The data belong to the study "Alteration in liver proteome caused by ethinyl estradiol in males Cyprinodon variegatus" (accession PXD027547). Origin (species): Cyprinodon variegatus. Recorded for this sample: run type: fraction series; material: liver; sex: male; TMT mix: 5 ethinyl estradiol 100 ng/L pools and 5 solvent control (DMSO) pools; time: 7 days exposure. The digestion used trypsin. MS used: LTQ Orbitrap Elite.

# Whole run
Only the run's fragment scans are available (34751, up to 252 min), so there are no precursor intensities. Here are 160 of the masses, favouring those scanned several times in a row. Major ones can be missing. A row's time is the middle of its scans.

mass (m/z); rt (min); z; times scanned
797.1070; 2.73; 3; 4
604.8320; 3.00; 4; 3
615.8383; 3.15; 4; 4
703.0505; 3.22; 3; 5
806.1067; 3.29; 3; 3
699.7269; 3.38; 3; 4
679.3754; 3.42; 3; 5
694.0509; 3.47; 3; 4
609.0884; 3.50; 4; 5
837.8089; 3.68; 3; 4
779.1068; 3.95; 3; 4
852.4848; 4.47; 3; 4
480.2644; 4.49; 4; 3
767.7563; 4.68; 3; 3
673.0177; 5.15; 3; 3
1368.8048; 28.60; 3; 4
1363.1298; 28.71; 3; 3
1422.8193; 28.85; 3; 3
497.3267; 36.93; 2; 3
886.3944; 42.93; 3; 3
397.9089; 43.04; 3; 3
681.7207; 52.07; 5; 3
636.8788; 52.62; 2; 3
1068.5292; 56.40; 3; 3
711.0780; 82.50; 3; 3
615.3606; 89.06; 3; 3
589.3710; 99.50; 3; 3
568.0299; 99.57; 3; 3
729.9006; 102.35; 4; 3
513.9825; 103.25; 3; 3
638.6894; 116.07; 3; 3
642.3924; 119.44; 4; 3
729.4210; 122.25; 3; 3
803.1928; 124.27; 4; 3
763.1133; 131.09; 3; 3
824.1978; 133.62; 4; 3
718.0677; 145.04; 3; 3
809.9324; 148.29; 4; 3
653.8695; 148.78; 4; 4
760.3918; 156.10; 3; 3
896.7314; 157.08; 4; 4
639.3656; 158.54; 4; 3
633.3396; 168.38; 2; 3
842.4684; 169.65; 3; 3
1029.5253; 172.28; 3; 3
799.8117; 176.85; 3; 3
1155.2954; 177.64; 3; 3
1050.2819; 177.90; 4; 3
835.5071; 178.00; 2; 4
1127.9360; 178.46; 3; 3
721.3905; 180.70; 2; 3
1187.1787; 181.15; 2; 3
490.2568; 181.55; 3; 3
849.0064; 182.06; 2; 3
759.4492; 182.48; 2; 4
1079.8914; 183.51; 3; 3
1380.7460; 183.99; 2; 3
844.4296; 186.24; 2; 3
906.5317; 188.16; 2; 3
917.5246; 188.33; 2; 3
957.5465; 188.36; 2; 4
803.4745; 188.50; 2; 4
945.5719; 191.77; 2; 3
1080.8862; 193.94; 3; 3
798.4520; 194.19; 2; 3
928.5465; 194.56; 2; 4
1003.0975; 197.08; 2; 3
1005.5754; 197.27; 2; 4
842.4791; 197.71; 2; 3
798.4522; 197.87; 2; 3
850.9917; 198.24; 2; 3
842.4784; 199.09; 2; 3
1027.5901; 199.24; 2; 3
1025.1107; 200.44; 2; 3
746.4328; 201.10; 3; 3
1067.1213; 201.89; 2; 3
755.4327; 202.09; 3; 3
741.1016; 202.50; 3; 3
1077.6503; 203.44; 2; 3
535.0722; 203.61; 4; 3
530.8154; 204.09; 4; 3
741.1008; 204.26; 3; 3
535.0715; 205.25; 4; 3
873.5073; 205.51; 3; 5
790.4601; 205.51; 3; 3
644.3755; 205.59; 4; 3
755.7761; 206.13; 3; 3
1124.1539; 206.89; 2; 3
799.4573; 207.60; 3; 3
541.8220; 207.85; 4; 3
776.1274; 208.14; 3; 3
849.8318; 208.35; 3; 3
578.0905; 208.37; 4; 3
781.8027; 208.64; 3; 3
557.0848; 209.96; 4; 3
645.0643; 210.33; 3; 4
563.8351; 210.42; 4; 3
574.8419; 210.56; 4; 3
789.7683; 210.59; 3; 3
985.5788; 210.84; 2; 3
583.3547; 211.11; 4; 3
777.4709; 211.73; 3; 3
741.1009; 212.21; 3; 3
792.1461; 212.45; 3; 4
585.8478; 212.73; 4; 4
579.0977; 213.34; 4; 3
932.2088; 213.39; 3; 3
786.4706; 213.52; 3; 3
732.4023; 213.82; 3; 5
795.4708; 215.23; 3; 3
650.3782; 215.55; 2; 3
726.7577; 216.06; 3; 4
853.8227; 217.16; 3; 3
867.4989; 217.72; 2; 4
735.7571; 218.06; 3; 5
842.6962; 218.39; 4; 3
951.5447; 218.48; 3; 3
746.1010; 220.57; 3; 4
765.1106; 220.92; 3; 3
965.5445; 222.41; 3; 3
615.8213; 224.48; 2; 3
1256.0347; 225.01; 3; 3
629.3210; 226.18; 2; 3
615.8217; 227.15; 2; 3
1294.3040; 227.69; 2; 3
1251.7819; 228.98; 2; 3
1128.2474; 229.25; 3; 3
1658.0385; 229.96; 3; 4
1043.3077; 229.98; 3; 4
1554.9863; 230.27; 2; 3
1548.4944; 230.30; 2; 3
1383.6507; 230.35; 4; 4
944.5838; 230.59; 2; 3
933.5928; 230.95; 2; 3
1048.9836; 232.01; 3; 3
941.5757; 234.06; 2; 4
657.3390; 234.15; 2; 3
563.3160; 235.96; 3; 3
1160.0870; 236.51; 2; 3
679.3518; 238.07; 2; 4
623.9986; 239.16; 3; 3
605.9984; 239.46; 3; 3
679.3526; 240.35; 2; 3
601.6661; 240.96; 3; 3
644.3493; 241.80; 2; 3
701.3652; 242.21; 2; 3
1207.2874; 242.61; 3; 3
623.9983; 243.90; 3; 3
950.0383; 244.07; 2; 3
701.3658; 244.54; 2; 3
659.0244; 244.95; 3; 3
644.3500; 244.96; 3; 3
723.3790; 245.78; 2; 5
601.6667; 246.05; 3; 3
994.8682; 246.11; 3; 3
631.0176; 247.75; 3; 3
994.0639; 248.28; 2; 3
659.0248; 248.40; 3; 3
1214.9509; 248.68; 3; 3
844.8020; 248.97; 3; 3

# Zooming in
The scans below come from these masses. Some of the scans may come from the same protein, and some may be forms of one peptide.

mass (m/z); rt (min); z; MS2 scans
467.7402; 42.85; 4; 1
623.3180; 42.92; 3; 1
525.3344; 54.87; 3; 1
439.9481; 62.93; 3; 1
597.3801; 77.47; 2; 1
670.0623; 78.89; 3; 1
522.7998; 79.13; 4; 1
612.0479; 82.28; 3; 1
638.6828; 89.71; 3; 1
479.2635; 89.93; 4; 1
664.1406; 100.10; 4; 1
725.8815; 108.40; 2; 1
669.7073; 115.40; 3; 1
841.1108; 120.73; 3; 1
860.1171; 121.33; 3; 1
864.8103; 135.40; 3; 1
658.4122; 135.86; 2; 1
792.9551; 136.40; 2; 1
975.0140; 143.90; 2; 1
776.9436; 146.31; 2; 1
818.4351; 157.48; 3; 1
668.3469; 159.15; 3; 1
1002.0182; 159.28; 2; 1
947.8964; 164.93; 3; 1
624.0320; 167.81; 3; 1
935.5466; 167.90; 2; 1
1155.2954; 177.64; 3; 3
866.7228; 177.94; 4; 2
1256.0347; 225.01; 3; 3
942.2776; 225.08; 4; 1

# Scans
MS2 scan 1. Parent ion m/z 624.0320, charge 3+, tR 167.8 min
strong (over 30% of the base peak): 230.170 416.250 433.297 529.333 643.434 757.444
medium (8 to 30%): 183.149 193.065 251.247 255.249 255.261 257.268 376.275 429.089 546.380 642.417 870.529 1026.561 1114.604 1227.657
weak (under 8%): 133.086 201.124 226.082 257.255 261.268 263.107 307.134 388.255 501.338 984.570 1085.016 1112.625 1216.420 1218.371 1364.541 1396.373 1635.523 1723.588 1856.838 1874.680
Peptide candidates:
1. [TMT6plex]-WIIDINQDPLGK[TMT6plex] (99%)
Source protein: Alpha-galactosidase (A0A3Q2CEZ1)
Fragment assignments: tag ion at 230.17, y1 at 376.28, a1 at 388.26, b1 at 416.25, y2 at 433.30, a2 at 501.34, b2 at 529.33, y3 at 546.38, b3 at 642.42, y4 at 643.43, b4 at 757.44, b5 at 870.53, b6 at 984.57, b7 at 1112.63, b8 at 1227.66

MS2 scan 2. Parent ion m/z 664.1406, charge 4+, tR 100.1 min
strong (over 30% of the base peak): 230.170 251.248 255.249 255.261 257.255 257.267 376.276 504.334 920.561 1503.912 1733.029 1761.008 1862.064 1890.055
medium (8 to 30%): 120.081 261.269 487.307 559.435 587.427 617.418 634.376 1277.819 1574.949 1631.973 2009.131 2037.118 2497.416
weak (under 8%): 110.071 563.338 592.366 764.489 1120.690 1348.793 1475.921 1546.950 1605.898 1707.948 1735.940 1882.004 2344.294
Peptide candidates:
1. [TMT6plex]-K[TMT6plex]FADK[TMT6plex]PEAGEEFIQK[TMT6plex] (99%)
Source protein: Hydroxyacyl-coenzyme A dehydrogenase, mitochondrial (A0A3Q2DM26)
Fragment assignments: immonium F at 120.08, tag ion at 230.17, y1 at 376.28, y2-NH3 at 487.31, y2 at 504.33, a1 at 559.44, b1 at 587.43, y3 at 617.42, y4 at 764.49, b4 at 920.56, b5 at 1277.82, a7 at 1475.92, b7 at 1503.91, a8 at 1546.95, b8 at 1574.95, b9 at 1631.97, a10 at 1733.03, b10 at 1761.01, a11 at 1862.06, b11 at 1890.06, a12 at 2009.13, b12 at 2037.12

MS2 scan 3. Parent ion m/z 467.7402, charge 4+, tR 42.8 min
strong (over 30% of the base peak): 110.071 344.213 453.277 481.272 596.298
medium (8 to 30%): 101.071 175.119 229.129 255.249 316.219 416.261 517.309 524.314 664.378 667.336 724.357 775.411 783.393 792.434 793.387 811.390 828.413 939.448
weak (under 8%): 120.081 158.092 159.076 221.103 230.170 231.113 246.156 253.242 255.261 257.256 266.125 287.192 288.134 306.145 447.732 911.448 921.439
Peptide candidates:
1. [TMT6plex]-GGHDAGSQHQFTGIAR (99%)
Source protein: ATP synthase membrane subunit k (A0A3Q2EDB8)
Fragment assignments: immonium Q at 101.07, immonium H at 110.07, immonium F at 120.08, y1-NH3 at 158.09, internal TG at 159.08, y1 at 175.12, y2-NH3 at 229.13, tag ion at 230.17, y2 at 246.16, internal QH at 266.13, b1 at 287.19, internal FTG-H2O at 288.13, internal FTG at 306.15, a2 at 316.22, b2 at 344.21, y4 at 416.26, a3 at 453.28, b3 at 481.27, y5 at 517.31, b4 at 596.30, y6 at 664.38, b5 at 667.34, b6 at 724.36, y7-NH3 at 775.41, a7 at 783.39, y7 at 792.43, b7 at 811.39, a8 at 911.45, b8-H2O at 921.44, b8 at 939.45

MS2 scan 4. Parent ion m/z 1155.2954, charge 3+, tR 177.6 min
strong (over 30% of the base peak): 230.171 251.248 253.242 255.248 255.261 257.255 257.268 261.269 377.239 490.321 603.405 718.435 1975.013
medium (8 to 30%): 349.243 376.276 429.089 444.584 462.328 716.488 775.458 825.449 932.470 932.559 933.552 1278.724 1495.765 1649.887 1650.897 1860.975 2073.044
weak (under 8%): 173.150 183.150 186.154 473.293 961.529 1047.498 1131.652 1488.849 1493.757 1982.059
Peptide candidates:
1. [TMT6plex]-FIIDGWSEK[TMT6plex]DPDNPIFAQSELLNK[TMT6plex] (99%)
Source protein: Hydroxyacyl-coenzyme A dehydrogenase, mitochondrial (A0A3Q2DM26)
Fragment assignments: tag ion at 230.17, a1 at 349.24, y1 at 376.28, b1 at 377.24, a2 at 462.33, y2-NH3 at 473.29, b2 at 490.32, b3 at 603.41, y4 at 716.49, b4 at 718.44, b5 at 775.46, b10^2 at 825.45, y6 at 932.56, b6 at 961.53, y8 at 1131.65, y9 at 1278.72, y11 at 1488.85, b10 at 1649.89, b14 at 2073.04

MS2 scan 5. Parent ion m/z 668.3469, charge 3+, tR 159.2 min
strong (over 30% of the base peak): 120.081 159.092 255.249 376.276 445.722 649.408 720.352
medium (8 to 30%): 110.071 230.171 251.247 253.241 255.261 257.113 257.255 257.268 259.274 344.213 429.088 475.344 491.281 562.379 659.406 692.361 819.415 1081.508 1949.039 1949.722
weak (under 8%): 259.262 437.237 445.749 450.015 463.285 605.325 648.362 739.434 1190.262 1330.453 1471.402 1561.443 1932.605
Peptide candidates:
1. [TMT6plex]-NFNDVFDSWSSVK[TMT6plex] (99%)
Source protein: Alpha-galactosidase (A0A3Q2CEZ1)
Fragment assignments: immonium F at 120.08, immonium W at 159.09, tag ion at 230.17, b1 at 344.21, y1 at 376.28, a2 at 463.29, y2 at 475.34, b2 at 491.28, y3 at 562.38, b3 at 605.33, y4 at 649.41, a4 at 692.36, b4 at 720.35, b5 at 819.42, b7 at 1081.51

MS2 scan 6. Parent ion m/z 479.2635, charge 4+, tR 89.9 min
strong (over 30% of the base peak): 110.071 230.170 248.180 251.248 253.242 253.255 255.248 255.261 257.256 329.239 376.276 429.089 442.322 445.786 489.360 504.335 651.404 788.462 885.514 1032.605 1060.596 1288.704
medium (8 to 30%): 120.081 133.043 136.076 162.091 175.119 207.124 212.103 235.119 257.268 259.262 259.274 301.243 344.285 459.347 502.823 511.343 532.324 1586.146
Peptide candidates:
1. [TMT6plex]-VIC[Carbamidomethyl]TDPNPHFQK[TMT6plex] (99%)
Source protein: Thiol methyltransferase 1A (A0A3Q2DLE0)
Fragment assignments: immonium H at 110.07, immonium F at 120.08, immonium C(cam) at 133.04, tag ion at 230.17, a1 at 301.24, b1 at 329.24, y1 at 376.28, b2 at 442.32, y2 at 504.34, y3 at 651.40, y4 at 788.46, y5 at 885.51

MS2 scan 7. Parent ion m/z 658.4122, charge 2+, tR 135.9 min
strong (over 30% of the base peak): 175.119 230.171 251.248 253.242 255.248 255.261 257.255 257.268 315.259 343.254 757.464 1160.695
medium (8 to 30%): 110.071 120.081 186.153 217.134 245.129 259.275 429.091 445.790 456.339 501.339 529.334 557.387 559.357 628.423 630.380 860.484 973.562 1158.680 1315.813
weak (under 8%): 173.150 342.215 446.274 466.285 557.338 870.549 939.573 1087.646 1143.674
Peptide candidates:
1. [TMT6plex]-LLTAEISALR (99%)
Source protein: threonine--tRNA ligase (A0A3Q2DYR6)
Fragment assignments: y1 at 175.12, tag ion at 230.17, a1 at 315.26, y3-NH3 at 342.22, b1 at 343.25, y4 at 446.27, b2 at 456.34, b3 at 557.39, y5 at 559.36, b4 at 628.42, b5 at 757.46, y8 at 860.48, b6 at 870.55, b7-H2O at 939.57, y9 at 973.56, prec at 1315.81

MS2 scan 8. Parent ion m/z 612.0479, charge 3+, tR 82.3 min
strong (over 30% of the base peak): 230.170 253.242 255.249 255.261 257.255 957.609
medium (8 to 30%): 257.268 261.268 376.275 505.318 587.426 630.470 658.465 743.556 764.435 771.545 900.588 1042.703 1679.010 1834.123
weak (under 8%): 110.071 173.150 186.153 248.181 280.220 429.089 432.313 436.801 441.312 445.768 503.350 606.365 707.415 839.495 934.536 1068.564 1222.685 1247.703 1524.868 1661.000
Peptide candidates:
1. [TMT6plex]-K[TMT6plex]AIEGLGTTEK[TMT6plex] (99%)
Source protein: Annexin (A0A3Q2CUX3)
Fragment assignments: tag ion at 230.17, y1 at 376.28, y2 at 505.32, b1 at 587.43, y3 at 606.37, a2 at 630.47, b2 at 658.47, y4 at 707.42, a3 at 743.56, y5 at 764.44, b3 at 771.55, b4 at 900.59, y7 at 934.54, b5 at 957.61, y10 at 1247.70, prec at 1834.12

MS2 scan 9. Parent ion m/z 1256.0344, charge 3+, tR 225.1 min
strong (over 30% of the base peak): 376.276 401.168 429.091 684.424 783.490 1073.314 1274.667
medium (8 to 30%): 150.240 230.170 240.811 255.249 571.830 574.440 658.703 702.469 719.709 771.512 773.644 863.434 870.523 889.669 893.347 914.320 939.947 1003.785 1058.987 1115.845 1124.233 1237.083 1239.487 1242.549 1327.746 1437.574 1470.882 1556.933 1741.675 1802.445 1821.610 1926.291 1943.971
Peptide candidates:
1. [TMT6plex]-VLQNVSTSTDPAAAVPTSDLVLEAIVENLNVK[TMT6plex] (60%)
2. none of these (40%)
Source protein: Hydroxyacyl-coenzyme A dehydrogenase, mitochondrial (A0A3Q2DM26), if the peptide is right
Fragment assignments: tag ion at 230.17, y1 at 376.28, internal STDP at 401.17, b4 at 684.42, y4 at 702.47, b5 at 783.49, b6 at 870.52, b10 at 1274.67, y11 at 1470.88

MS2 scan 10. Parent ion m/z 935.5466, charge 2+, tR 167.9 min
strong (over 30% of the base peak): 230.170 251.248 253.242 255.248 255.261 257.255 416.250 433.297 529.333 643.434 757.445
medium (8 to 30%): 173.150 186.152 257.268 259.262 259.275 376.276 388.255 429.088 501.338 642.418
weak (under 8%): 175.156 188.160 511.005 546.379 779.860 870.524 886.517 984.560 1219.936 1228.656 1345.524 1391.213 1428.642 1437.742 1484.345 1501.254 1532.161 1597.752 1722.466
Same neutral mass as scan 1, at another charge and at about the same time. The peaks in common include that scan's b3, b4, b5, b6, y1, y2, y3 and y4.
Peptide candidates:
1. [TMT6plex]-WIIDINQDPLGK[TMT6plex] (99%)
Source protein: Alpha-galactosidase (A0A3Q2CEZ1)
Fragment assignments: tag ion at 230.17, y1 at 376.28, a1 at 388.26, b1 at 416.25, y2 at 433.30, a2 at 501.34, b2 at 529.33, y3 at 546.38, b3 at 642.42, y4 at 643.43, b4 at 757.45, b5 at 870.52, y6 at 886.52, b6 at 984.56

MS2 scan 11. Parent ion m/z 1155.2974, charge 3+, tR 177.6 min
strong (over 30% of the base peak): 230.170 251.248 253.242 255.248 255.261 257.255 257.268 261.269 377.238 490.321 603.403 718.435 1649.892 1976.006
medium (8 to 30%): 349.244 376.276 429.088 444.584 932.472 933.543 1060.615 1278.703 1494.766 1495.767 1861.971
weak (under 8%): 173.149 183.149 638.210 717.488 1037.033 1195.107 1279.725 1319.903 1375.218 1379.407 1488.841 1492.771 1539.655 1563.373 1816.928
Same precursor as scan 4 and at about the same time. The peaks in common include scan 4's b1, b2, b3, b4, b10, y1, y9 and y11.
Peptide candidates:
1. [TMT6plex]-FIIDGWSEK[TMT6plex]DPDNPIFAQSELLNK[TMT6plex] (90%)
Source protein: Hydroxyacyl-coenzyme A dehydrogenase, mitochondrial (A0A3Q2DM26)
Fragment assignments: tag ion at 230.17, a1 at 349.24, y1 at 376.28, b1 at 377.24, b2 at 490.32, b3 at 603.40, b4 at 718.44, b14^2 at 1037.03, y7 at 1060.62, y9 at 1278.70, y11 at 1488.84, b10 at 1649.89, b12 at 1861.97, b13 at 1976.01

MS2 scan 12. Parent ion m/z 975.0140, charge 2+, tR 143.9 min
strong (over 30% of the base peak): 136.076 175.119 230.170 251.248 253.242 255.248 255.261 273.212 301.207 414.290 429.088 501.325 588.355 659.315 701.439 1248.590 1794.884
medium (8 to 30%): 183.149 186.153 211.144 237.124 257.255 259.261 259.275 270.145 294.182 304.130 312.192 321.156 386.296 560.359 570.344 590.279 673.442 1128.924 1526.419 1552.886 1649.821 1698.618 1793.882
Peptide candidates:
1. [TMT6plex]-ALSSLPLTYDYSAYR (90%)
Source protein: Complement component C7 (A0A3Q2E5W8)
Fragment assignments: immonium Y at 136.08, y1 at 175.12, internal LP-CO at 183.15, internal LP at 211.14, tag ion at 230.17, a1 at 273.21, internal PLT-H2O at 294.18, b1 at 301.21, internal PLT at 312.19, y2-NH3 at 321.16, a2 at 386.30, b2 at 414.29, b3 at 501.33, a4 at 560.36, b4-H2O at 570.34, b4 at 588.36, internal PLTYD at 590.28, y5 at 659.32, a5 at 673.44, b5 at 701.44, y10 at 1248.59

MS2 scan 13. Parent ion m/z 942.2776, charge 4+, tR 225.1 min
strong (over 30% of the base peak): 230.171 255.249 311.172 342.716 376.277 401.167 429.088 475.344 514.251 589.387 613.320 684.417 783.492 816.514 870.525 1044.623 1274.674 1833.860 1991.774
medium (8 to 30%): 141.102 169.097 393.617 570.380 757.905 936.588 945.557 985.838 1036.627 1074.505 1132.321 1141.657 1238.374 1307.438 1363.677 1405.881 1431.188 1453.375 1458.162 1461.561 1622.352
Peptide candidates:
1. [TMT6plex]-VLQNVSTSTDPAAAVPTSDLVLEAIVENLNVK[TMT6plex] (90%)
Source protein: Hydroxyacyl-coenzyme A dehydrogenase, mitochondrial (A0A3Q2DM26)
Fragment assignments: internal PA-CO at 141.10, internal PA at 169.10, tag ion at 230.17, internal PAAA at 311.17, y1 at 376.28, internal STDP at 401.17, y2 at 475.34, internal PTSDL at 514.25, b3 at 570.38, y3 at 589.39, internal PTSDLV at 613.32, b4 at 684.42, b5 at 783.49, y5 at 816.51, b6 at 870.53, y6 at 945.56, y7 at 1044.62, b10 at 1274.67

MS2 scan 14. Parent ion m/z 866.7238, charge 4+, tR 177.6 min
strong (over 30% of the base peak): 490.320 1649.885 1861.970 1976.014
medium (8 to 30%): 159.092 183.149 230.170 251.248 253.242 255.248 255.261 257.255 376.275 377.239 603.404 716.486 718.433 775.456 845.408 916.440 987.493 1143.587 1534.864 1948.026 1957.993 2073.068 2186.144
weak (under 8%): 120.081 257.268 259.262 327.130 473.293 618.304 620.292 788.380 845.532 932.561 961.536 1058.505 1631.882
The same neutral mass as scan 4, at another charge and at about the same time. The peaks in common include that scan's b4, b5, b6, b10, b14, y1, y4 and y6.
Peptide candidates:
1. [TMT6plex]-FIIDGWSEK[TMT6plex]DPDNPIFAQSELLNK[TMT6plex] (99%)
Source protein: Hydroxyacyl-coenzyme A dehydrogenase, mitochondrial (A0A3Q2DM26)
Fragment assignments: immonium F at 120.08, immonium W at 159.09, tag ion at 230.17, internal PDN at 327.13, y1 at 376.28, b1 at 377.24, y2-NH3 at 473.29, b2 at 490.32, b3 at 603.40, y4 at 716.49, b4 at 718.43, b5 at 775.46, y5 at 845.53, y6 at 932.56, b6 at 961.54, b9 at 1534.86, b10-H2O at 1631.88, b10 at 1649.89, b12 at 1861.97, a13 at 1948.03, b13-H2O at 1957.99, b13 at 1976.01, b14 at 2073.07, b15 at 2186.14

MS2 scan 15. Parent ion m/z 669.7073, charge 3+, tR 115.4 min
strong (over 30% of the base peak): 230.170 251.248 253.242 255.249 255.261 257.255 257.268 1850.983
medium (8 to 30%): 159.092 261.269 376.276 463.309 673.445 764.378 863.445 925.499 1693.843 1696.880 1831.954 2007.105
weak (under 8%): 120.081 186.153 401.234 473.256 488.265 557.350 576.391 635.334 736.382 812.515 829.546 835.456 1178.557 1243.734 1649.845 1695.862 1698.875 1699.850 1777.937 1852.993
Peptide candidates:
1. [TMT6plex]-GNSFEVWERPLSK[TMT6plex] (99%)
Source protein: Alpha-galactosidase (A0A3Q2CEZ1)
Fragment assignments: immonium F at 120.08, immonium W at 159.09, tag ion at 230.17, y1 at 376.28, b2 at 401.23, y2 at 463.31, b3 at 488.27, y3 at 576.39, b4 at 635.33, y4 at 673.45, a5 at 736.38, b5 at 764.38, y5-NH3 at 812.52, y5 at 829.55, a6 at 835.46, b6 at 863.45, b8 at 1178.56, y8 at 1243.73, prec at 2007.11

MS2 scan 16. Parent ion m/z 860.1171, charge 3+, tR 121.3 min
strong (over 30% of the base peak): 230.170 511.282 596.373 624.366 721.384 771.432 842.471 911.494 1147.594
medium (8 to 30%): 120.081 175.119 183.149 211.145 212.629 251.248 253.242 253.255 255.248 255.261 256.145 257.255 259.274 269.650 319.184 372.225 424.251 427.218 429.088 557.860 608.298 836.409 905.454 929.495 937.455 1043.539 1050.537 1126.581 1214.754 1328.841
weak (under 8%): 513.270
Peptide candidates:
1. [TMT6plex]-H[Carbamidomethyl]SIFASNTSSLPITDIASSTSR (90%)
Source protein: Hydroxyacyl-coenzyme A dehydrogenase, mitochondrial (A0A3Q2DM26)
Fragment assignments: immonium F at 120.08, y1 at 175.12, internal LP-CO at 183.15, internal LP at 211.15, b1^2 at 212.63, tag ion at 230.17, b2^2 at 256.15, b1 at 424.25, internal PITD at 427.22, b2 at 511.28, b7-H2O^2 at 513.27, a3 at 596.37, y6 at 608.30, b3 at 624.37, y7 at 721.38, b4 at 771.43, y8 at 836.41, b5 at 842.47, b6-H2O at 911.49, b6 at 929.50, y9 at 937.46, b7 at 1043.54, y10 at 1050.54, b8-H2O at 1126.58, y11 at 1147.59

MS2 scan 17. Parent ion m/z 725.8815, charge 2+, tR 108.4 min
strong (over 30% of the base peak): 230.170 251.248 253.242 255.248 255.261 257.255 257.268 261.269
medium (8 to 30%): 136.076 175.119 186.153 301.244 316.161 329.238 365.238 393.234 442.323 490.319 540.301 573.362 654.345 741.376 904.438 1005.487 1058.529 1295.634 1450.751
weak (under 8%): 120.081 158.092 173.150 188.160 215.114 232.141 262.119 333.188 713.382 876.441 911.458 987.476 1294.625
Peptide candidates:
1. [TMT6plex]-YFNSYTITGR (99%)
Source protein: ATP synthase membrane subunit k (A0A3Q2EDB8)
Fragment assignments: immonium F at 120.08, immonium Y at 136.08, y1-NH3 at 158.09, y1 at 175.12, y2-NH3 at 215.11, tag ion at 230.17, y2 at 232.14, y3-NH3 at 316.16, y3 at 333.19, a1 at 365.24, b1 at 393.23, b2 at 540.30, b3 at 654.35, a4 at 713.38, b4 at 741.38, a5 at 876.44, b5 at 904.44, y8 at 911.46, b6-H2O at 987.48, b6 at 1005.49, y9 at 1058.53, prec at 1450.75

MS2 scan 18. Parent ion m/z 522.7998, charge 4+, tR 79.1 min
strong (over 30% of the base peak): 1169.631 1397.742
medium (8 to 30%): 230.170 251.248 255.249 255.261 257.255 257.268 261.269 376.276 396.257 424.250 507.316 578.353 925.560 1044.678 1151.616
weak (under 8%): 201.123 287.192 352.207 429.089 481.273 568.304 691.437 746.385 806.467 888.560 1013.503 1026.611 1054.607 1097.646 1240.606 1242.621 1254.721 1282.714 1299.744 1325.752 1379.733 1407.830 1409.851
Peptide candidates:
1. [TMT6plex]-GHGSK[TMT6plex]EDIDIAMK[TMT6plex] (99%)
Source protein: Hydroxyacyl-coenzyme A dehydrogenase, mitochondrial (A0A3Q2DM26)
Fragment assignments: tag ion at 230.17, b1 at 287.19, b6^3 at 352.21, y1 at 376.28, a2 at 396.26, b2 at 424.25, b3 at 481.27, y2 at 507.32, b4 at 568.30, y3 at 578.35, y4 at 691.44, y5 at 806.47, b5 at 925.56, a6 at 1026.61, b6 at 1054.61, b7-H2O at 1151.62, b7 at 1169.63, a8 at 1254.72, b8 at 1282.71, b9-H2O at 1379.73, b9 at 1397.74

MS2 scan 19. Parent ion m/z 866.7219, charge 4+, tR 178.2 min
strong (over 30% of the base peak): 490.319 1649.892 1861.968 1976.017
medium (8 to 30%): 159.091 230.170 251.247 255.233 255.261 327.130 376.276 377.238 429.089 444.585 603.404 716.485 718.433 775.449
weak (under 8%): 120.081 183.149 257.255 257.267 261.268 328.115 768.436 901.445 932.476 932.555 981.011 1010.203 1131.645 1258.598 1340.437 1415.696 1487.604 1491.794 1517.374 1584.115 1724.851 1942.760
Same neutral mass as scan 4, in a different charge state. The peaks in common include that scan's b3, b4, b5, b10, y1, y4, y6 and y8.
Peptide candidates:
1. [TMT6plex]-FIIDGWSEK[TMT6plex]DPDNPIFAQSELLNK[TMT6plex] (99%)
Source protein: Hydroxyacyl-coenzyme A dehydrogenase, mitochondrial (A0A3Q2DM26)
Fragment assignments: immonium F at 120.08, immonium W at 159.09, tag ion at 230.17, internal PDN at 327.13, internal DPD at 328.12, y1 at 376.28, b1 at 377.24, b2 at 490.32, b3 at 603.40, y4 at 716.49, b4 at 718.43, b5 at 775.45, y6 at 932.56, y8 at 1131.65, b10 at 1649.89, b12 at 1861.97, b13 at 1976.02

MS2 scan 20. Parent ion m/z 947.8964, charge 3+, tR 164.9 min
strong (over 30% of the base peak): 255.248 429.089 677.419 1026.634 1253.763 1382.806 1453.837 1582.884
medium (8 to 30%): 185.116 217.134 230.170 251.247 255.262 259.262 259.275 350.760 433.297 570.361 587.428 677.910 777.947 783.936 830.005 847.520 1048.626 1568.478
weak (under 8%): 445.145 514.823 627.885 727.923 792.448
Peptide candidates:
1. [TMT6plex]-K[TMT6plex]LPNDINEAEVISLGLPFGK[TMT6plex] (99%)
Source protein: Polypyrimidine tract-binding protein 1 (A0A3Q2GK02)
Fragment assignments: tag ion at 230.17, b2^2 at 350.76, y2 at 433.30, b6^2 at 570.36, b1 at 587.43, y4 at 677.42, y6 at 847.52, b5 at 1026.63, b7 at 1253.76, b8 at 1382.81, b9 at 1453.84, b10 at 1582.88

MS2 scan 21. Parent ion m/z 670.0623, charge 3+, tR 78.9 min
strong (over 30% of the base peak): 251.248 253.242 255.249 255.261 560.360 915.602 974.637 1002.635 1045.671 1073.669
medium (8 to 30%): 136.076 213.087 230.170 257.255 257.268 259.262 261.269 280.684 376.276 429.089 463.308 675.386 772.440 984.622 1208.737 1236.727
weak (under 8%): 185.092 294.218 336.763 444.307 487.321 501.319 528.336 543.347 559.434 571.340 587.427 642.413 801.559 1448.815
Peptide candidates:
1. [TMT6plex]-K[TMT6plex]LTNSAYPDPSK[TMT6plex] (99%)
Source protein: Tyrosine--tRNA ligase (A0A3Q2FZ91)
Fragment assignments: immonium Y at 136.08, internal PS at 185.09, internal PD at 213.09, tag ion at 230.17, y3^2 at 280.68, b1^2 at 294.22, y1 at 376.28, y2 at 463.31, b6-H2O^2 at 528.34, a1 at 559.43, y3 at 560.36, b1 at 587.43, y4 at 675.39, y5 at 772.44, b3 at 801.56, b4 at 915.60, a5 at 974.64, b5-H2O at 984.62, b5 at 1002.64, a6 at 1045.67, b6 at 1073.67, a7 at 1208.74, b7 at 1236.73, b9 at 1448.82

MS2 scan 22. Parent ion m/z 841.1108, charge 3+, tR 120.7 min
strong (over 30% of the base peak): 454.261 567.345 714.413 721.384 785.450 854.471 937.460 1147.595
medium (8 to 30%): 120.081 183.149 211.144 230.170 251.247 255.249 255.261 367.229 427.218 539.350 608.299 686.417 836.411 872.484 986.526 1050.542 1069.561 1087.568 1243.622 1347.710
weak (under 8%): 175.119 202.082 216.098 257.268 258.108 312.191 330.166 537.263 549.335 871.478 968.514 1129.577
Against scan 16, this peptide measures about 57.02 Da lighter. Shared peaks include scan 16's y1, y6, y7, y8, y9, y10 and y11. Shifted by that mass: scan 16's b1 to 367.23, b2 to 454.26, b3 to 567.35, b4 to 714.41, b5 to 785.45.
Peptide candidates:
1. [TMT6plex]-HSIFASNTSSLPITDIASSTSR (99%)
Source protein: Hydroxyacyl-coenzyme A dehydrogenase, mitochondrial (A0A3Q2DM26)
Fragment assignments: immonium F at 120.08, y1 at 175.12, internal LP-CO at 183.15, internal SN at 202.08, internal LP at 211.14, internal NT at 216.10, tag ion at 230.17, internal PIT at 312.19, internal ITD at 330.17, b1 at 367.23, internal PITD at 427.22, b2 at 454.26, y5 at 537.26, a3 at 539.35, b3-H2O at 549.34, b3 at 567.35, y6 at 608.30, a4 at 686.42, b4 at 714.41, y7 at 721.38, b5 at 785.45, y8 at 836.41, b6-H2O at 854.47, b6 at 872.48, y9 at 937.46, b7-H2O at 968.51, b7 at 986.53, y10 at 1050.54, b8-H2O at 1069.56, b8 at 1087.57, y11-H2O at 1129.58, y11 at 1147.60, b10-H2O at 1243.62, y13 at 1347.71

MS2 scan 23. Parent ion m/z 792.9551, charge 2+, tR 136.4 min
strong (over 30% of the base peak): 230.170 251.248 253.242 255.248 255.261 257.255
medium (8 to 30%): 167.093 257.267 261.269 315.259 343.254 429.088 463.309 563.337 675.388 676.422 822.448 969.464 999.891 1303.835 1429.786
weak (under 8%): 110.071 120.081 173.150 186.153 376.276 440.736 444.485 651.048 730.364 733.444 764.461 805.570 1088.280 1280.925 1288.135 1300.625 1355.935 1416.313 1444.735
Peptide candidates:
1. [TMT6plex]-IYGISFPDSK[TMT6plex] (90%)
Source protein: threonine--tRNA ligase (A0A3Q2DYR6)
Fragment assignments: immonium F at 120.08, tag ion at 230.17, a1 at 315.26, b1 at 343.25, y1 at 376.28, y2 at 463.31, b3 at 563.34, y4 at 675.39, b4 at 676.42, y5 at 822.45

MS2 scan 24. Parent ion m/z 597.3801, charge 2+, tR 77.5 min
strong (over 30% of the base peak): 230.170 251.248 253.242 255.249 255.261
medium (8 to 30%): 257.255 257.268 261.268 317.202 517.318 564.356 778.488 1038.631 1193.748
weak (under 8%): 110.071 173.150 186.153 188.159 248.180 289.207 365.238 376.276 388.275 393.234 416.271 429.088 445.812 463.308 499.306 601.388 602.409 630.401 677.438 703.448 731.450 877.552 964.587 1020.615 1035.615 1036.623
Peptide candidates:
1. [TMT6plex]-SVTLTSK[TMT6plex] (99%)
Source protein: Deoxyribonuclease-2-alpha (A0A3Q2EH83)
Fragment assignments: tag ion at 230.17, a1 at 289.21, b1 at 317.20, y1 at 376.28, a2 at 388.28, b2 at 416.27, y2 at 463.31, b3-H2O at 499.31, b3 at 517.32, y3 at 564.36, a4 at 602.41, b4 at 630.40, y4 at 677.44, b5 at 731.45, y5 at 778.49, y6 at 877.55, prec at 1193.75

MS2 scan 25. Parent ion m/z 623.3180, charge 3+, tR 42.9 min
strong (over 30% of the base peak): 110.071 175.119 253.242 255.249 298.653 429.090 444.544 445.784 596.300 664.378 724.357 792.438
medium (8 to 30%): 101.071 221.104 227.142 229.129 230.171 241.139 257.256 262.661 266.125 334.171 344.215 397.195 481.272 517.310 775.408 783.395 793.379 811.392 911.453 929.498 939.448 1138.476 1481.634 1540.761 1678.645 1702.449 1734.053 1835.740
Same neutral mass as scan 3, in a different charge state and at about the same time. Recurring here: scan 3's b4, b6, b7, b8, y1, y5, y6 and y7.
Peptide candidates:
1. [TMT6plex]-GGHDAGSQHQFTGIAR (99%)
Source protein: ATP synthase membrane subunit k (A0A3Q2EDB8)
Fragment assignments: immonium Q at 101.07, immonium H at 110.07, y1 at 175.12, y2-NH3 at 229.13, tag ion at 230.17, b3^2 at 241.14, internal QH at 266.13, b4^2 at 298.65, b5^2 at 334.17, b2 at 344.22, b7-H2O^2 at 397.20, b3 at 481.27, y5 at 517.31, b4 at 596.30, y6 at 664.38, b6 at 724.36, y7-NH3 at 775.41, a7 at 783.40, y7 at 792.44, b7-H2O at 793.38, b7 at 811.39, a8 at 911.45, y8 at 929.50, b8 at 939.45

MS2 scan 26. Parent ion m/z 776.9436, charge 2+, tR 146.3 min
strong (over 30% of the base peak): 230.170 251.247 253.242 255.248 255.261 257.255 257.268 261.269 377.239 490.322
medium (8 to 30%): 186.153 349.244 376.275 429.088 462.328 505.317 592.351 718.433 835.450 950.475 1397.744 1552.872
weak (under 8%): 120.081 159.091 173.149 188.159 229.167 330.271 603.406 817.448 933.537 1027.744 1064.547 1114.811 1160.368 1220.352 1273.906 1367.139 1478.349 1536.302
Compared with scan 19, this peptide measures about 1910.99 Da lighter. Recurring here: scan 19's b1, b2, b3, b4 and y1.
Peptide candidates:
1. [TMT6plex]-FIIDGWSEK[TMT6plex] (99%)
Source protein: Hydroxyacyl-coenzyme A dehydrogenase, mitochondrial (A0A3Q2DM26)
Fragment assignments: immonium F at 120.08, immonium W at 159.09, tag ion at 230.17, a1 at 349.24, y1 at 376.28, b1 at 377.24, a2 at 462.33, b2 at 490.32, y2 at 505.32, y3 at 592.35, b3 at 603.41, b4 at 718.43, y5 at 835.45, y6 at 950.48, prec at 1552.87

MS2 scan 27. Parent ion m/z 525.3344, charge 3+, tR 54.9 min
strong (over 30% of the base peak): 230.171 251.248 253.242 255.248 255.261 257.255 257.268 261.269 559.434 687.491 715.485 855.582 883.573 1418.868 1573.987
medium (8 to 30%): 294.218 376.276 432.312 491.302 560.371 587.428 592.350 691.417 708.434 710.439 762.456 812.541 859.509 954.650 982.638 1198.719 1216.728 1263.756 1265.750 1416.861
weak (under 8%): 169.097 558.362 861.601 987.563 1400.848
Peptide candidates:
1. [TMT6plex]-K[TMT6plex]QPAVTDK[TMT6plex] (99%)
Source protein: ATP synthase membrane subunit k (A0A3Q2EDB8)
Fragment assignments: tag ion at 230.17, b1^2 at 294.22, y1 at 376.28, y2 at 491.30, a1 at 559.43, b1 at 587.43, y3 at 592.35, a2 at 687.49, y4 at 691.42, b2 at 715.49, y5 at 762.46, b3 at 812.54, a4 at 855.58, y6 at 859.51, b4 at 883.57, a5 at 954.65, b5 at 982.64, y7 at 987.56, b7 at 1198.72, prec at 1573.99

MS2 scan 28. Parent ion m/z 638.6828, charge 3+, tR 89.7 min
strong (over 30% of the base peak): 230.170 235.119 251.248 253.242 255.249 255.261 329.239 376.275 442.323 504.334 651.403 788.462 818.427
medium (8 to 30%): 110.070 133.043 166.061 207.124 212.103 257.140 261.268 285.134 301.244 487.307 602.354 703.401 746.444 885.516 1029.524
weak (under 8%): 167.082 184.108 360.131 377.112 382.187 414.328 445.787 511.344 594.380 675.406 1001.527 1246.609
Same neutral mass as scan 6, in a different charge state and at about the same time. The peaks in common include scan 6's b1, b2, y1, y2, y3, y4 and y5.
Peptide candidates:
1. [TMT6plex]-VIC[Carbamidomethyl]TDPNPHFQK[TMT6plex] (99%)
Source protein: Thiol methyltransferase 1A (A0A3Q2DLE0)
Fragment assignments: immonium H at 110.07, immonium C(cam) at 133.04, internal PN-CO at 184.11, internal PH-CO at 207.12, internal PN at 212.10, tag ion at 230.17, internal PH at 235.12, internal HF-CO at 257.14, internal HF at 285.13, a1 at 301.24, b1 at 329.24, y1 at 376.28, internal C[Carbamidomethyl]TD at 377.11, internal PHF at 382.19, a2 at 414.33, b2 at 442.32, y2-NH3 at 487.31, y2 at 504.33, b3 at 602.35, y3 at 651.40, a4 at 675.41, b4 at 703.40, y4 at 788.46, b5 at 818.43, y5 at 885.52, a7 at 1001.53, b7 at 1029.52, b9-NH3 at 1246.61

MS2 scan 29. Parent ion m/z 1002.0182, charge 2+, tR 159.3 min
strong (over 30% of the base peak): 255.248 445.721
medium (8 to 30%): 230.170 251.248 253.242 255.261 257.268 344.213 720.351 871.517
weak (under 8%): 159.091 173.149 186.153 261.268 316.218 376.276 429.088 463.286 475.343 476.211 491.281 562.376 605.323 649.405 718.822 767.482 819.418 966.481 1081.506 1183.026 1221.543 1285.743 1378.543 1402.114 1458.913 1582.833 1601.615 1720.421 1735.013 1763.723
Same neutral mass as scan 5, at another charge and at about the same time. Shared peaks include scan 5's b3, b4, b5, b7, y1, y2, y3 and y4.
Peptide candidates:
1. [TMT6plex]-NFNDVFDSWSSVK[TMT6plex] (99%)
Source protein: Alpha-galactosidase (A0A3Q2CEZ1)
Fragment assignments: immonium W at 159.09, tag ion at 230.17, a1 at 316.22, b1 at 344.21, y1 at 376.28, a2 at 463.29, y2 at 475.34, b2 at 491.28, y3 at 562.38, b3 at 605.32, y4 at 649.41, b4 at 720.35, b5 at 819.42, b6 at 966.48, b7 at 1081.51

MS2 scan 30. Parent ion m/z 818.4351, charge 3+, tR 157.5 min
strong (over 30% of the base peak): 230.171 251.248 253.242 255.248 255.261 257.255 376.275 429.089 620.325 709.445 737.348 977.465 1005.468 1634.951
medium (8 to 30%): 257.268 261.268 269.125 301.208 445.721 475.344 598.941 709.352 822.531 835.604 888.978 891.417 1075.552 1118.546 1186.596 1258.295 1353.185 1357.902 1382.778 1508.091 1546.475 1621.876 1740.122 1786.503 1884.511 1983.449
Peptide candidates:
1. [TMT6plex]-AFC[Carbamidomethyl]EPGNIQNN[Deamidated]GVLSFVK[TMT6plex] (65%)
2. [TMT6plex]-AFC[Carbamidomethyl]EPGNIQN[Deamidated]NGVLSFVK[TMT6plex] (20%)
3. none of these (15%)
Source protein: Tyrosine--tRNA ligase (A0A3Q2FZ91)
Fragment assignments under the best match: tag ion at 230.17, internal PGN at 269.13, b1 at 301.21, y1 at 376.28, y2 at 475.34, a4 at 709.35, y4 at 709.45, b4 at 737.35, y5 at 822.53, b6 at 891.42, a7 at 977.47, b7 at 1005.47, b8 at 1118.55

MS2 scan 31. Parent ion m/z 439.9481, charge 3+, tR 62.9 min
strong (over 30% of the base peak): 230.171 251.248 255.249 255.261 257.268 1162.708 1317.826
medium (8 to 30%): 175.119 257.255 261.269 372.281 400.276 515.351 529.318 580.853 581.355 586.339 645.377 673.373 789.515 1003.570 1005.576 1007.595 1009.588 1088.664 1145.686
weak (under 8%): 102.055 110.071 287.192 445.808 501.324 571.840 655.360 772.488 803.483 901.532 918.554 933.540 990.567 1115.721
Peptide candidates:
1. [TMT6plex]-GIEGSLK[TMT6plex]R (99%)
Source protein: Hydroxyacyl-coenzyme A dehydrogenase, mitochondrial (A0A3Q2DM26)
Fragment assignments: immonium E at 102.06, y1 at 175.12, tag ion at 230.17, b1 at 287.19, a2 at 372.28, b2 at 400.28, a3 at 501.32, y2-NH3 at 515.35, b3 at 529.32, b4 at 586.34, a5 at 645.38, b5-H2O at 655.36, b5 at 673.37, y5-NH3 at 772.49, y5 at 789.52, y6-NH3 at 901.53, y6 at 918.55, prec at 1317.83

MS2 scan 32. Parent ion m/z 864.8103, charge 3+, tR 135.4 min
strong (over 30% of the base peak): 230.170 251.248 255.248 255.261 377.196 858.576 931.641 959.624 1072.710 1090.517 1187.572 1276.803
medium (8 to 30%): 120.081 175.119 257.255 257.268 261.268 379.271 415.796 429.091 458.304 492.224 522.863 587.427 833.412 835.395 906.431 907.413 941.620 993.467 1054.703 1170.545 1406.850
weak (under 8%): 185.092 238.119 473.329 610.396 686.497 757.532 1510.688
Peptide candidates:
1. [TMT6plex]-K[TMT6plex]VATTLFGEPPSATIEDAMR (99%)
Source protein: Regulator of microtubule dynamics protein 2 (A0A3Q2CHB8)
Fragment assignments: immonium F at 120.08, y1 at 175.12, internal PS at 185.09, tag ion at 230.17, y3 at 377.20, b3^2 at 379.27, y4 at 492.22, b1 at 587.43, b7^2 at 610.40, b2 at 686.50, b3 at 757.53, y7 at 835.40, b4 at 858.58, y8 at 906.43, b5-H2O at 941.62, b5 at 959.62, y9 at 993.47, b6-H2O at 1054.70, b6 at 1072.71, y10 at 1090.52, y11-NH3 at 1170.55, y11 at 1187.57, b8 at 1276.80

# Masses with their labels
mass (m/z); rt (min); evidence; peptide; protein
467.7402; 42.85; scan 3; [TMT6plex]-GGHDAGSQHQFTGIAR; ATP synthase membrane subunit k (A0A3Q2EDB8)
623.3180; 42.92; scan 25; [TMT6plex]-GGHDAGSQHQFTGIAR; ATP synthase membrane subunit k (A0A3Q2EDB8)
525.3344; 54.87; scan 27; [TMT6plex]-K[TMT6plex]QPAVTDK[TMT6plex]; ATP synthase membrane subunit k (A0A3Q2EDB8)
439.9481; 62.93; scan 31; [TMT6plex]-GIEGSLK[TMT6plex]R; Hydroxyacyl-coenzyme A dehydrogenase, mitochondrial (A0A3Q2DM26)
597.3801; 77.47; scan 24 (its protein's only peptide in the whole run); [TMT6plex]-SVTLTSK[TMT6plex]; Deoxyribonuclease-2-alpha (A0A3Q2EH83) (rests on one peptide)
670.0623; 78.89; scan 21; [TMT6plex]-K[TMT6plex]LTNSAYPDPSK[TMT6plex]; Tyrosine--tRNA ligase (A0A3Q2FZ91)
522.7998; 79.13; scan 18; [TMT6plex]-GHGSK[TMT6plex]EDIDIAMK[TMT6plex]; Hydroxyacyl-coenzyme A dehydrogenase, mitochondrial (A0A3Q2DM26)
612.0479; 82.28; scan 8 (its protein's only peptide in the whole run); [TMT6plex]-K[TMT6plex]AIEGLGTTEK[TMT6plex]; Annexin (A0A3Q2CUX3) (rests on one peptide)
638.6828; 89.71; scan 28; [TMT6plex]-VIC[Carbamidomethyl]TDPNPHFQK[TMT6plex]; Thiol methyltransferase 1A (A0A3Q2DLE0)
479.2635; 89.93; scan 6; [TMT6plex]-VIC[Carbamidomethyl]TDPNPHFQK[TMT6plex]; Thiol methyltransferase 1A (A0A3Q2DLE0)
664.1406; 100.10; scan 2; [TMT6plex]-K[TMT6plex]FADK[TMT6plex]PEAGEEFIQK[TMT6plex]; Hydroxyacyl-coenzyme A dehydrogenase, mitochondrial (A0A3Q2DM26)
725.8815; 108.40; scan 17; [TMT6plex]-YFNSYTITGR; ATP synthase membrane subunit k (A0A3Q2EDB8)
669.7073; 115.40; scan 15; [TMT6plex]-GNSFEVWERPLSK[TMT6plex]; Alpha-galactosidase (A0A3Q2CEZ1)
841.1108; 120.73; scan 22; [TMT6plex]-HSIFASNTSSLPITDIASSTSR; Hydroxyacyl-coenzyme A dehydrogenase, mitochondrial (A0A3Q2DM26)
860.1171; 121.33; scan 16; [TMT6plex]-H[Carbamidomethyl]SIFASNTSSLPITDIASSTSR; Hydroxyacyl-coenzyme A dehydrogenase, mitochondrial (A0A3Q2DM26)
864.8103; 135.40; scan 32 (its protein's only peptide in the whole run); [TMT6plex]-K[TMT6plex]VATTLFGEPPSATIEDAMR; Regulator of microtubule dynamics protein 2 (A0A3Q2CHB8) (rests on one peptide)
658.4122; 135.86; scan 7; [TMT6plex]-LLTAEISALR; threonine--tRNA ligase (A0A3Q2DYR6)
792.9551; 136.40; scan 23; [TMT6plex]-IYGISFPDSK[TMT6plex]; threonine--tRNA ligase (A0A3Q2DYR6)
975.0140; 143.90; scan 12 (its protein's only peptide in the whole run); [TMT6plex]-ALSSLPLTYDYSAYR; Complement component C7 (A0A3Q2E5W8) (rests on one peptide)
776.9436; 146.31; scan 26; [TMT6plex]-FIIDGWSEK[TMT6plex]; Hydroxyacyl-coenzyme A dehydrogenase, mitochondrial (A0A3Q2DM26)
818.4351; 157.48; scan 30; [TMT6plex]-AFC[Carbamidomethyl]EPGNIQNN[Deamidated]GVLSFVK[TMT6plex] (uncertain); Tyrosine--tRNA ligase (A0A3Q2FZ91)
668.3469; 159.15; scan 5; [TMT6plex]-NFNDVFDSWSSVK[TMT6plex]; Alpha-galactosidase (A0A3Q2CEZ1)
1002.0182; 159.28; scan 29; [TMT6plex]-NFNDVFDSWSSVK[TMT6plex]; Alpha-galactosidase (A0A3Q2CEZ1)
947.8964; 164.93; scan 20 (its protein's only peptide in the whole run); [TMT6plex]-K[TMT6plex]LPNDINEAEVISLGLPFGK[TMT6plex]; Polypyrimidine tract-binding protein 1 (A0A3Q2GK02) (rests on one peptide)
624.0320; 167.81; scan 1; [TMT6plex]-WIIDINQDPLGK[TMT6plex]; Alpha-galactosidase (A0A3Q2CEZ1)
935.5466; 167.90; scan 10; [TMT6plex]-WIIDINQDPLGK[TMT6plex]; Alpha-galactosidase (A0A3Q2CEZ1)
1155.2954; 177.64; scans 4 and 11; [TMT6plex]-FIIDGWSEK[TMT6plex]DPDNPIFAQSELLNK[TMT6plex]; Hydroxyacyl-coenzyme A dehydrogenase, mitochondrial (A0A3Q2DM26)
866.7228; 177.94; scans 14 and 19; [TMT6plex]-FIIDGWSEK[TMT6plex]DPDNPIFAQSELLNK[TMT6plex]; Hydroxyacyl-coenzyme A dehydrogenase, mitochondrial (A0A3Q2DM26)
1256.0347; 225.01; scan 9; [TMT6plex]-VLQNVSTSTDPAAAVPTSDLVLEAIVENLNVK[TMT6plex] (uncertain); Hydroxyacyl-coenzyme A dehydrogenase, mitochondrial (A0A3Q2DM26), if the peptide is right
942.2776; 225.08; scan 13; [TMT6plex]-VLQNVSTSTDPAAAVPTSDLVLEAIVENLNVK[TMT6plex]; Hydroxyacyl-coenzyme A dehydrogenase, mitochondrial (A0A3Q2DM26)

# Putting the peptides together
- Scans 1, 5, 10, 15 and 29: 3 peptides of Alpha-galactosidase (A0A3Q2CEZ1). These scans cover residues 216-228, 303-314 and 322-334 of its 420 residues.
- Scans 2, 4, 11, 13, 14, 16, 18, 19, 22, 26 and 31: 7 peptides of Hydroxyacyl-coenzyme A dehydrogenase, mitochondrial (A0A3Q2DM26). These scans cover residues 64-71, 76-122, 136-157, 232-244 and 267-290 of its 309 residues. Scan 9 may belong here too.
- Scans 3, 17, 25 and 27: 3 peptides of ATP synthase membrane subunit k (A0A3Q2EDB8). These scans cover residues 2-27 and 51-58 of its 58 residues.
- Scans 7 and 23: 2 peptides of threonine--tRNA ligase (A0A3Q2DYR6). These scans cover residues 18-27 and 377-386 of its 803 residues.
- Scans 21 and 30: 2 peptides of Tyrosine--tRNA ligase (A0A3Q2FZ91). These scans cover residues 248-265 and 335-346 of its 529 residues.